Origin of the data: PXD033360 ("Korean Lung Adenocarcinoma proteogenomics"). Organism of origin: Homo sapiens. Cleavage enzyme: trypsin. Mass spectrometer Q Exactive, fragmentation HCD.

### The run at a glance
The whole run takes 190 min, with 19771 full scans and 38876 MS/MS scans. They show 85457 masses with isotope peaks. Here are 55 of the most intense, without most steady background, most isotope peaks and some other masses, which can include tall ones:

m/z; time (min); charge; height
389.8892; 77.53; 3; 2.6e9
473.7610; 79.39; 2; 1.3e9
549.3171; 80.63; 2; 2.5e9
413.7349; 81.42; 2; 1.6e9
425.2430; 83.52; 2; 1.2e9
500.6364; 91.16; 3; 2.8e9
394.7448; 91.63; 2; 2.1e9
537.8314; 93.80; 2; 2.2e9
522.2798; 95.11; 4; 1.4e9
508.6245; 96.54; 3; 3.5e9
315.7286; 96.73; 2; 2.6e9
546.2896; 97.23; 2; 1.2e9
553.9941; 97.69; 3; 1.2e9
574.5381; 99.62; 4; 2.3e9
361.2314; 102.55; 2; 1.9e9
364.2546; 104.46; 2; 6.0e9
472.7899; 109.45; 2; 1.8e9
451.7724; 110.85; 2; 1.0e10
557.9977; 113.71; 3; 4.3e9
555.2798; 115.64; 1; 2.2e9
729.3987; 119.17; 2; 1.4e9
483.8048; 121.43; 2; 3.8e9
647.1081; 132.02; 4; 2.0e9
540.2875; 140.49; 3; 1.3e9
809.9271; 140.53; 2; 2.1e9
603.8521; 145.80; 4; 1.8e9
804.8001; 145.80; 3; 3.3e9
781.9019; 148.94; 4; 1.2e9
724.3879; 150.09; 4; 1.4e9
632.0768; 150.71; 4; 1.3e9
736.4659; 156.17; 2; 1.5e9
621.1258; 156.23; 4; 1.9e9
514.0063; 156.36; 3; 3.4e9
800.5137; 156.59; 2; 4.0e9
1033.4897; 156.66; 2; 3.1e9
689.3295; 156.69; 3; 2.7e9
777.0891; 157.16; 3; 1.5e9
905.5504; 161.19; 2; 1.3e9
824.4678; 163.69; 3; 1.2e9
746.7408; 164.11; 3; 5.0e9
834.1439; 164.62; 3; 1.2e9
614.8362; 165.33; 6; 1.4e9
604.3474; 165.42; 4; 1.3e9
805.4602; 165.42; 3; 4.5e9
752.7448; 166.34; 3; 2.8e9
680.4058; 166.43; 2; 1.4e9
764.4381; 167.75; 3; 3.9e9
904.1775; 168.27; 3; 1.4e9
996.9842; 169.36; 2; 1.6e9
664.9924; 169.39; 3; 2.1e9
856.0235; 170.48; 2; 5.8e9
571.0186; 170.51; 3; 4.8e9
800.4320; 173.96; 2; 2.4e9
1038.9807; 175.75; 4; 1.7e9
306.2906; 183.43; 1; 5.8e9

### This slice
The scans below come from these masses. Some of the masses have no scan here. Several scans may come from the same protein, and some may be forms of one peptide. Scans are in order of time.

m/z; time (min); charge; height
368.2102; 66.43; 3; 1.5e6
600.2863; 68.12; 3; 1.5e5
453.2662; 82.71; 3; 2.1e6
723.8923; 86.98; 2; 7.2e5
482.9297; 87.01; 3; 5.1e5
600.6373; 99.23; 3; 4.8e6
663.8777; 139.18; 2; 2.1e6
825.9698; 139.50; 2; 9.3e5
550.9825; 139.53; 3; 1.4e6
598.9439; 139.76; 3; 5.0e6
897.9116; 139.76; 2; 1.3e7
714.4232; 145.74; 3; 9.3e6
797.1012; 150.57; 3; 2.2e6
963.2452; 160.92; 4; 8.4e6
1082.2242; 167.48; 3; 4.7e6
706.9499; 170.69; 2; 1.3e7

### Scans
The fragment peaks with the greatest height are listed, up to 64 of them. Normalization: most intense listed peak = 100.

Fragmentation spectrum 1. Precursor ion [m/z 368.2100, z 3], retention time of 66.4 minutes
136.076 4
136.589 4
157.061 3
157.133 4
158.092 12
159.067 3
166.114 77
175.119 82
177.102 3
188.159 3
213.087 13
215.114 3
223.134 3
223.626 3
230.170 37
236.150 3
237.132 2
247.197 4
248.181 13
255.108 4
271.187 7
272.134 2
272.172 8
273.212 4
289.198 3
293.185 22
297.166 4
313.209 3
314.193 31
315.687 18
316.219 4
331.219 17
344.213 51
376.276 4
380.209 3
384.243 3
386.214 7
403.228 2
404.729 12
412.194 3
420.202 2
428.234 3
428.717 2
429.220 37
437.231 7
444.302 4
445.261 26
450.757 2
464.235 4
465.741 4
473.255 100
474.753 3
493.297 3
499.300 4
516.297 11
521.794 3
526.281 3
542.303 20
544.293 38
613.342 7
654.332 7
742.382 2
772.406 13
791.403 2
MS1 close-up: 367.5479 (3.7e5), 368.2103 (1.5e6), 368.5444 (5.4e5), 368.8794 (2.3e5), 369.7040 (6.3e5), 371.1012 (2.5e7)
Hits: {"[+229.1629]-NEAIDRR": "confident, 99%"}
Annotated peaks: [(175.119, "y_1+"), (331.219, "y_2+"), (166.114, "y_2++"), (223.626, "y_3++"), (315.687, "y_5++"), (380.209, "y_6++"), (344.213, "b_1+"), (473.255, "b_2+"), (544.293, "b_3+"), (772.406, "b_5+"), (158.092, "y_1-NH3+"), (313.209, "y_2-H2O+"), (314.193, "y_2-NH3+"), (428.234, "y_3-H2O+"), (429.220, "y_3-NH3+"), (215.114, "y_3-NH3++"), (542.303, "y_4-NH3+"), (613.342, "y_5-NH3+"), (742.382, "y_6-NH3+"), (526.281, "b_3-H2O+"), (316.219, "a_1+"), (445.261, "a_2+"), (516.297, "a_3+"), (272.134, "internal DR"), (230.170, "whole tag")]

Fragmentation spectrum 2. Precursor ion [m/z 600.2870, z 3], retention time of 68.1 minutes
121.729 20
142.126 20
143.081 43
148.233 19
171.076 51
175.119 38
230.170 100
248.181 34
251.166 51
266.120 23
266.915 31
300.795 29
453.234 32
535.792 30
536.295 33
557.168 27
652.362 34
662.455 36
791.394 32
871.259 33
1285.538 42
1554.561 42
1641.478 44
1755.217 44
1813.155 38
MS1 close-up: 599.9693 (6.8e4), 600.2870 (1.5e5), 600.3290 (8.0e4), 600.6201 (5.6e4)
Hits: no confident match

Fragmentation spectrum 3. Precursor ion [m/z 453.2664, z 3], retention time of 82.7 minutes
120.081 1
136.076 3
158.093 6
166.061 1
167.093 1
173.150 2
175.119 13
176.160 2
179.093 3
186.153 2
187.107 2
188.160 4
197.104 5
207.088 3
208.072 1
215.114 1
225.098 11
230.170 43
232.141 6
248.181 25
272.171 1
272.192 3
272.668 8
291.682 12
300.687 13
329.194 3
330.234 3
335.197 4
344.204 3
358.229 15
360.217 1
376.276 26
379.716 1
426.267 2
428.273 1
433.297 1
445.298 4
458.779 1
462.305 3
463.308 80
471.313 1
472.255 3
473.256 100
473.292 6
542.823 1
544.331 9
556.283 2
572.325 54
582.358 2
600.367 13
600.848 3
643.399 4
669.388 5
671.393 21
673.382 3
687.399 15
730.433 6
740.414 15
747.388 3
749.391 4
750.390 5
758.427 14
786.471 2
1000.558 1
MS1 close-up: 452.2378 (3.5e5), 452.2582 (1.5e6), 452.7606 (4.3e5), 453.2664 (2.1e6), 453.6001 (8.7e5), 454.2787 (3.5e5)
Hits: {"[+229.1629]-QDVVSHSK[+229.1629]": "confident, 99%"}
Annotated peaks: [(376.276, "y_1+"), (463.308, "y_2+"), (600.367, "y_3+"), (300.687, "y_3++"), (687.399, "y_4+"), (344.204, "y_4++"), (786.471, "y_5+"), (1000.558, "y_7+"), (358.229, "b_1+"), (473.256, "b_2+"), (572.325, "b_3+"), (671.393, "b_4+"), (758.427, "b_5+"), (445.298, "y_2-H2O+"), (582.358, "y_3-H2O+"), (291.682, "y_3-H2O++"), (669.388, "y_4-H2O+"), (335.197, "y_4-H2O++"), (740.414, "b_5-H2O+"), (330.234, "a_1+"), (544.331, "a_3+"), (643.399, "a_4+"), (730.433, "a_5+"), (187.107, "internal VS"), (197.104, "internal SH-CO"), (207.088, "internal SH-H2O"), (225.098, "internal SH"), (230.170, "whole tag")]

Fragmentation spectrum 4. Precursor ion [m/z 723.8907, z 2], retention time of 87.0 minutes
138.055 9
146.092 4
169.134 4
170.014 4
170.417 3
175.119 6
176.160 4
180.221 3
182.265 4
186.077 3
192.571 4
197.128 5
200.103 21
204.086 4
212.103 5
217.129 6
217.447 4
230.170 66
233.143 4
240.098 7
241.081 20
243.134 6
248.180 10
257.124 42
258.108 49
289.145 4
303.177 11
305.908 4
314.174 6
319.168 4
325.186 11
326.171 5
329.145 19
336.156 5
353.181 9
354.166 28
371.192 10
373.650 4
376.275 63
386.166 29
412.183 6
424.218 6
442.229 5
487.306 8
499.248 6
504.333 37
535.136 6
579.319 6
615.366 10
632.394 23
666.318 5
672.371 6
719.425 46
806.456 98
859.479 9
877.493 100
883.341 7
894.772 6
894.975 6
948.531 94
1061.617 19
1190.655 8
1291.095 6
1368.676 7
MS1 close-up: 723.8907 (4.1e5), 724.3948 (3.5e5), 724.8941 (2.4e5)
Hits: {"GAQELAASSQQK[+229.1629]": "confident, 99%"}
Annotated peaks: [(376.275, "y_1+"), (504.333, "y_2+"), (632.394, "y_3+"), (719.425, "y_4+"), (806.456, "y_5+"), (877.493, "y_6+"), (948.531, "y_7+"), (1061.617, "y_8+"), (1190.655, "y_9+"), (257.124, "b_3+"), (386.166, "b_4+"), (499.248, "b_5+"), (487.306, "y_2-NH3+"), (615.366, "y_3-NH3+"), (859.479, "y_6-H2O+"), (240.098, "b_3-NH3+"), (200.103, "internal AQ"), (243.134, "internal EL"), (258.108, "internal QE"), (329.145, "internal AQE"), (353.181, "internal QEL-H2O"), (371.192, "internal QEL"), (442.229, "internal AQEL"), (230.170, "whole tag")]

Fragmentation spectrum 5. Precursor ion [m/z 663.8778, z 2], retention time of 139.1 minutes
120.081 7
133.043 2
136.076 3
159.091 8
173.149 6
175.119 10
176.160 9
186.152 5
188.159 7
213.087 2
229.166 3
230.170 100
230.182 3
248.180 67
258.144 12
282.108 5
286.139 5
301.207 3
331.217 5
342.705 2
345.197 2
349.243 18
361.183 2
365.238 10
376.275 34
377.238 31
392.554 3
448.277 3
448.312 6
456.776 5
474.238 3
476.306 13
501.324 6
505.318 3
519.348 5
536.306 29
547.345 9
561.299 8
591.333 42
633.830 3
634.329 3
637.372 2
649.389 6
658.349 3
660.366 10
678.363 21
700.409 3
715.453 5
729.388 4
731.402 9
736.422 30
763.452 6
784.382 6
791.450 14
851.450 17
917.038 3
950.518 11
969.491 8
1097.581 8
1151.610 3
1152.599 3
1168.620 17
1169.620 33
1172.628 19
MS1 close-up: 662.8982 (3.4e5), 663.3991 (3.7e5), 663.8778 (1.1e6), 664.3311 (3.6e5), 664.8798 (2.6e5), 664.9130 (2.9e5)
Hits: {"[+229.1629]-FVDSIC[+57.0215]K[+229.1629]": "confident, 99%"}
Annotated peaks: [(376.275, "y_1+"), (536.306, "y_2+"), (649.389, "y_3+"), (736.422, "y_4+"), (851.450, "y_5+"), (950.518, "y_6+"), (377.238, "b_1+"), (476.306, "b_2+"), (591.333, "b_3+"), (678.363, "b_4+"), (791.450, "b_5+"), (349.243, "a_1+"), (448.312, "a_2+"), (763.452, "a_5+"), (120.081, "immonium F"), (133.043, "immonium C(cam)"), (230.170, "whole tag")]

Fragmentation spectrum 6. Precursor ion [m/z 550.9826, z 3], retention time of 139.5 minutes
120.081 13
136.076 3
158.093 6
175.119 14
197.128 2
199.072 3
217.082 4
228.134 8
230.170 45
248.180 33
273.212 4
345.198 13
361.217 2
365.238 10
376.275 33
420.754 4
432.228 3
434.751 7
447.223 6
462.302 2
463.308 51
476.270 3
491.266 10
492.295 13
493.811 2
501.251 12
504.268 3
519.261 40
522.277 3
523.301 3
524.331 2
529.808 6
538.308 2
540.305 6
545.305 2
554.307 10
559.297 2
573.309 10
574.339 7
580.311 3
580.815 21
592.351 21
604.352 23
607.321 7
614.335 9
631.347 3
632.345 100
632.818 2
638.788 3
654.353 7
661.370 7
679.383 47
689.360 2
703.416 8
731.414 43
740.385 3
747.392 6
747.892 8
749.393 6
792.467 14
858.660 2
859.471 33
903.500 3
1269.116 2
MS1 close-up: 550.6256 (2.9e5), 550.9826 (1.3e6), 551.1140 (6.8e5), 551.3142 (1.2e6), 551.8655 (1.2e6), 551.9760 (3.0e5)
Hits: {"[+229.1629]-DSSLVQLSESK[+229.1629]": "confident, 99%"}
Annotated peaks: [(376.275, "y_1+"), (463.308, "y_2+"), (592.351, "y_3+"), (679.383, "y_4+"), (792.467, "y_5+"), (345.198, "b_1+"), (432.228, "b_2+"), (519.261, "b_3+"), (632.345, "b_4+"), (731.414, "b_5+"), (859.471, "b_6+"), (574.339, "y_3-H2O+"), (661.370, "y_4-H2O+"), (903.500, "y_6-NH3+"), (501.251, "b_3-H2O+"), (614.335, "b_4-H2O+"), (491.266, "a_3+"), (604.352, "a_4+"), (703.416, "a_5+"), (545.305, "parent-NH3+++"), (199.072, "internal SE-H2O"), (217.082, "internal SE"), (228.134, "internal VQ"), (230.170, "whole tag")]

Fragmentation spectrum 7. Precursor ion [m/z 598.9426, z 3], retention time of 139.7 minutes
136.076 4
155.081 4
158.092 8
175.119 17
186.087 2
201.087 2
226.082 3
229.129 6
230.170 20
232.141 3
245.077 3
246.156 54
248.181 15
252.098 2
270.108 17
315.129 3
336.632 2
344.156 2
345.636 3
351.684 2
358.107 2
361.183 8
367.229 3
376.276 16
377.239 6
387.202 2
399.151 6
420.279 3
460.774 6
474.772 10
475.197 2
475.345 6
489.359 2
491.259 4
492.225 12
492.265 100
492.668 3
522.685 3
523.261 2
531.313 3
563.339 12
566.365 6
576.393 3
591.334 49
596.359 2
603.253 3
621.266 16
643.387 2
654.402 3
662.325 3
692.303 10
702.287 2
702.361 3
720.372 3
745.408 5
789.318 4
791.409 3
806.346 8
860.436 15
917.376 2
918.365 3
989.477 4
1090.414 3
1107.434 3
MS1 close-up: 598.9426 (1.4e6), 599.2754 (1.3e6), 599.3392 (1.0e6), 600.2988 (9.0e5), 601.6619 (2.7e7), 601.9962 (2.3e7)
Hits: {"[+229.1629]-FDVPGDENAEMDAR": "confident, 99%"}
Annotated peaks: [(175.119, "y_1+"), (246.156, "y_2+"), (361.183, "y_3+"), (492.225, "y_4+"), (621.266, "y_5+"), (692.303, "y_6+"), (806.346, "y_7+"), (1107.434, "y_10+"), (377.239, "b_1+"), (492.265, "b_2+"), (591.334, "b_3+"), (745.408, "b_5+"), (860.436, "b_6+"), (989.477, "b_7+"), (158.092, "y_1-NH3+"), (229.129, "y_2-NH3+"), (344.156, "y_3-NH3+"), (475.197, "y_4-NH3+"), (603.253, "y_5-H2O+"), (789.318, "y_7-NH3+"), (917.376, "y_8-H2O+"), (918.365, "y_8-NH3+"), (1090.414, "y_10-NH3+"), (563.339, "a_3+"), (155.081, "internal PG"), (186.087, "internal NA"), (201.087, "internal AE"), (245.077, "internal DE"), (270.108, "internal PGD"), (315.129, "internal ENA"), (399.151, "internal PGDE"), (230.170, "whole tag")]

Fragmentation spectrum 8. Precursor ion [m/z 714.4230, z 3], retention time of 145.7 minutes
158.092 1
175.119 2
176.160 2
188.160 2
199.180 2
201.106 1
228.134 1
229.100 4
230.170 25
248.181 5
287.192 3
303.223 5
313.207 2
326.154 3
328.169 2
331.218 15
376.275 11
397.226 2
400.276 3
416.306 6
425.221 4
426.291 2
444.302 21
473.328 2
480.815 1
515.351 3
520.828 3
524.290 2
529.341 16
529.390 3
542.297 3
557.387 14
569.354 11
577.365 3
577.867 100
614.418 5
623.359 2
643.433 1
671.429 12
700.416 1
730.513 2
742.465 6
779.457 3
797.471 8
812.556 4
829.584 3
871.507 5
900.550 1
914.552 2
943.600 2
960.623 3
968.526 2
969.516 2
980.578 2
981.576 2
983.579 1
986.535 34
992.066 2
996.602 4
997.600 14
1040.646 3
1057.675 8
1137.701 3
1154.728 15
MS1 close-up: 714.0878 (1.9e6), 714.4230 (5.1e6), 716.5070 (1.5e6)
Hits: {"[+229.1629]-TLINAEDPPMVVVRK[+229.1629] at M+1": "confident, 99%"}
Annotated peaks: [(376.275, "y_1+"), (730.513, "y_4+"), (829.584, "y_5+"), (960.623, "y_6+"), (480.815, "y_6++"), (1057.675, "y_7+"), (529.341, "y_7++"), (1154.728, "y_8+"), (577.867, "y_8++"), (331.218, "b_1+"), (444.302, "b_2+"), (557.387, "b_3+"), (671.429, "b_4+"), (742.465, "b_5+"), (871.507, "b_6+"), (986.535, "b_7+"), (515.351, "y_2-NH3+"), (614.418, "y_3-NH3+"), (812.556, "y_5-NH3+"), (943.600, "y_6-NH3+"), (1040.646, "y_7-NH3+"), (520.828, "y_7-NH3++"), (1137.701, "y_8-NH3+"), (569.354, "y_8-NH3++"), (426.291, "b_2-H2O+"), (968.526, "b_7-H2O+"), (969.516, "b_7-NH3+"), (303.223, "a_1+"), (416.306, "a_2+"), (529.390, "a_3+"), (643.433, "a_4+"), (201.106, "internal PM-CO"), (228.134, "internal IN"), (229.100, "internal PM"), (326.154, "internal PPM"), (328.169, "internal PMV"), (425.221, "internal PPMV"), (524.290, "internal PPMVV"), (623.359, "internal PPMVVV"), (230.170, "whole tag")]

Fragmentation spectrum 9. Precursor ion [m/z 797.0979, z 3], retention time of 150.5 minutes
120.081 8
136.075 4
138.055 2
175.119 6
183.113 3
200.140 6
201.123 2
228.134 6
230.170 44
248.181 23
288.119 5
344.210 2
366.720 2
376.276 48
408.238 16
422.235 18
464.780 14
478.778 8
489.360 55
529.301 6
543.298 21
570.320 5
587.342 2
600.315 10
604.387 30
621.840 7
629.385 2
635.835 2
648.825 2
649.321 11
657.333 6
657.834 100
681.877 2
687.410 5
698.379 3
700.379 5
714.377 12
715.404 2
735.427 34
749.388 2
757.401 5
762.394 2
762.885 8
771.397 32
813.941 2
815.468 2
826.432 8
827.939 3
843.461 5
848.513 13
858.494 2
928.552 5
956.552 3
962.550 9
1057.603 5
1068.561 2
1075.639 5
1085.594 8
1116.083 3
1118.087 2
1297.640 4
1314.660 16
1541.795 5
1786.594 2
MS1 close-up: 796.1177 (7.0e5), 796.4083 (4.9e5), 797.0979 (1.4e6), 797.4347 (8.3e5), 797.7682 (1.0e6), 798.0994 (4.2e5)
Hits: {"[+229.1629]-RSNQQLENDLNLMDIK[+229.1629]": "confident, 99%"}
Annotated peaks: [(376.276, "y_1+"), (489.360, "y_2+"), (604.387, "y_3+"), (735.427, "y_4+"), (848.513, "y_5+"), (962.550, "y_6+"), (1075.639, "y_7+"), (587.342, "b_3+"), (715.404, "b_4+"), (843.461, "b_5+"), (422.235, "b_5++"), (956.552, "b_6+"), (478.778, "b_6++"), (1085.594, "b_7+"), (543.298, "b_7++"), (600.315, "b_8++"), (1314.660, "b_9+"), (657.834, "b_9++"), (714.377, "b_10++"), (1541.795, "b_11+"), (771.397, "b_11++"), (827.939, "b_12++"), (570.320, "b_3-NH3+"), (698.379, "b_4-NH3+"), (826.432, "b_5-NH3+"), (1068.561, "b_7-NH3+"), (1297.640, "b_9-NH3+"), (648.825, "b_9-H2O++"), (649.321, "b_9-NH3++"), (762.394, "b_11-H2O++"), (762.885, "b_11-NH3++"), (687.410, "a_4+"), (815.468, "a_5+"), (928.552, "a_6+"), (200.140, "internal LN-CO"), (228.134, "internal LN"), (230.170, "whole tag")]

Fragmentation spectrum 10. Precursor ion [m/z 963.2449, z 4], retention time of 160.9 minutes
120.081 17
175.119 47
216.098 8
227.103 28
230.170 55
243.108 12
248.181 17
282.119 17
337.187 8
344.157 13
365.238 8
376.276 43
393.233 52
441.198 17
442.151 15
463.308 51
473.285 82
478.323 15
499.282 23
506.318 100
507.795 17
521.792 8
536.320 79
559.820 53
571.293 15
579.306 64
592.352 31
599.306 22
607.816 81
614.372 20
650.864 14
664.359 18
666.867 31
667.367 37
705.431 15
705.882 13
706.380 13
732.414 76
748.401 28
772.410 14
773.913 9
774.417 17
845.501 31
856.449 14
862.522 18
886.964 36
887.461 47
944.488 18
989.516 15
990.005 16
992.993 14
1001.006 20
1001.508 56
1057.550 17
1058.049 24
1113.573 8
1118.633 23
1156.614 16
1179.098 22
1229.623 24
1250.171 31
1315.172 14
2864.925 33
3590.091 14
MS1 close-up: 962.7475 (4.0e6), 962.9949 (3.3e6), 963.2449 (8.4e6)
Hits: {"[+229.1629]-YLPEIM[+15.9949]NDGLTNQINNPEVDVDITRPDTFIR at M+2": "possible, 45%", "[+229.1629]-YLPEIM[+15.9949]NDGLTNQINN[+0.9840]PEVDVDITRPDTFIR at M+1": "unlikely, 20%", "[+229.1629]-YLPEIM[+15.9949]NDGLTN[+0.9840]QINNPEVDVDITRPDTFIR at M+1": "unlikely, 15%"}
Annotated peaks, taking the likeliest candidate: [(175.119, "y_1+"), (536.320, "y_4+"), (748.401, "y_6+"), (1118.633, "y_9+"), (559.820, "y_9++"), (666.867, "y_11++"), (773.913, "y_13++"), (886.964, "y_15++"), (1001.006, "y_17++"), (1057.550, "y_18++"), (393.233, "b_1+"), (506.318, "b_2+"), (732.414, "b_4+"), (845.501, "b_5+"), (365.238, "a_1+"), (478.323, "a_2+"), (344.157, "internal TNQ"), (441.198, "internal PEVD"), (120.081, "immonium F"), (230.170, "whole tag"), (667.367, "y_11++ 13C"), (774.417, "y_13++ 13C"), (887.461, "y_15++ 13C"), (1001.508, "y_17++ 13C"), (1058.049, "y_18++ 13C")]

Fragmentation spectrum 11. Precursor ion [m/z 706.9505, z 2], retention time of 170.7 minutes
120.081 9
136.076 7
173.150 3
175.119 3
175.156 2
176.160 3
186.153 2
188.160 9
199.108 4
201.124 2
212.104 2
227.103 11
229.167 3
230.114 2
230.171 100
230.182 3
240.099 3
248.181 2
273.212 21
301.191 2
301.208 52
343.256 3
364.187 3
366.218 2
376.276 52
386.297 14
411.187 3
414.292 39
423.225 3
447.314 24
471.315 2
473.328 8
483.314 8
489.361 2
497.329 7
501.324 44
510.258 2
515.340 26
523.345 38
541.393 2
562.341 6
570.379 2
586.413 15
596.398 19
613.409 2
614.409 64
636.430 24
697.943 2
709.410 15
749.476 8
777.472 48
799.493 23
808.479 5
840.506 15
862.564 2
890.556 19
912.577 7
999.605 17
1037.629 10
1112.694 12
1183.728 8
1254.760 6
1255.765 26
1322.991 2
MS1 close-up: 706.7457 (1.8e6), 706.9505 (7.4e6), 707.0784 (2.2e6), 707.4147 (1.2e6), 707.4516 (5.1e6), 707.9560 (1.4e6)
Hits: {"[+229.1629]-ALSLYLFK[+229.1629]": "confident, 99%"}
Annotated peaks: [(376.276, "y_1+"), (523.345, "y_2+"), (636.430, "y_3+"), (799.493, "y_4+"), (912.577, "y_5+"), (999.605, "y_6+"), (1112.694, "y_7+"), (301.208, "b_1+"), (414.292, "b_2+"), (501.324, "b_3+"), (614.409, "b_4+"), (777.472, "b_5+"), (890.556, "b_6+"), (1037.629, "b_7+"), (483.314, "b_3-H2O+"), (596.398, "b_4-H2O+"), (273.212, "a_1+"), (386.297, "a_2+"), (473.328, "a_3+"), (586.413, "a_4+"), (749.476, "a_5+"), (862.564, "a_6+"), (697.943, "parent-H2O++"), (201.124, "internal LS"), (364.187, "internal SLY"), (120.081, "immonium F"), (136.076, "immonium Y"), (230.171, "whole tag")]

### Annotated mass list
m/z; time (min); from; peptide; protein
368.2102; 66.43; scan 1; [+229.1629]-NEAIDRR; IQGAP1
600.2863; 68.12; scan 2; no label; -
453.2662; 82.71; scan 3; [+229.1629]-QDVVSHSK[+229.1629]; IQGAP1
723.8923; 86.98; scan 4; GAQELAASSQQK[+229.1629]; CALCOCO1
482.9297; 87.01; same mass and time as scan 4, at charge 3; GAQELAASSQQK[+229.1629]; CALCOCO1
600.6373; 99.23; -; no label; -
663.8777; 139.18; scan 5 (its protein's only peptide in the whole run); [+229.1629]-FVDSIC[+57.0215]K[+229.1629]; TMEM135 (rests on one peptide)
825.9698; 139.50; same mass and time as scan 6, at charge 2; [+229.1629]-DSSLVQLSESK[+229.1629]; CALCOCO1
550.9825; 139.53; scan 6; [+229.1629]-DSSLVQLSESK[+229.1629]; CALCOCO1
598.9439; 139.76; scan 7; [+229.1629]-FDVPGDENAEMDAR; IQGAP1
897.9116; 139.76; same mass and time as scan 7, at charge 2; [+229.1629]-FDVPGDENAEMDAR; IQGAP1
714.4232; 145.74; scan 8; [+229.1629]-TLINAEDPPMVVVRK[+229.1629] at M+1; IQGAP1
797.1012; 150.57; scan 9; [+229.1629]-RSNQQLENDLNLMDIK[+229.1629]; IQGAP1
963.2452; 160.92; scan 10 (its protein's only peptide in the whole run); [+229.1629]-YLPEIM[+15.9949]NDGLTNQINNPEVDVDITRPDTFIR at M+2 (only a guess); GPC6, if the peptide is right (rests on one peptide)
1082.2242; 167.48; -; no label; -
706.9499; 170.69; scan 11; [+229.1629]-ALSLYLFK[+229.1629]; IQGAP1 (or a close relative)

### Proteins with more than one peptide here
- Scans 1, 3, 7, 8, 9 and 11: 6 peptides of Ras GTPase-activating-like protein IQGAP1 (IQGAP1, P46940). These scans cover residues 154-161, 225-231, 857-871, 901-916, 928-935 and 1369-1382 of its 1657 residues. 1 of the peptides could also come from a close relative.
- Scans 4 and 6: 2 peptides of Calcium-binding and coiled-coil domain-containing protein 1 (CALCOCO1, Q9P1Z2). These scans cover residues 347-358 and 459-469 of its 691 residues.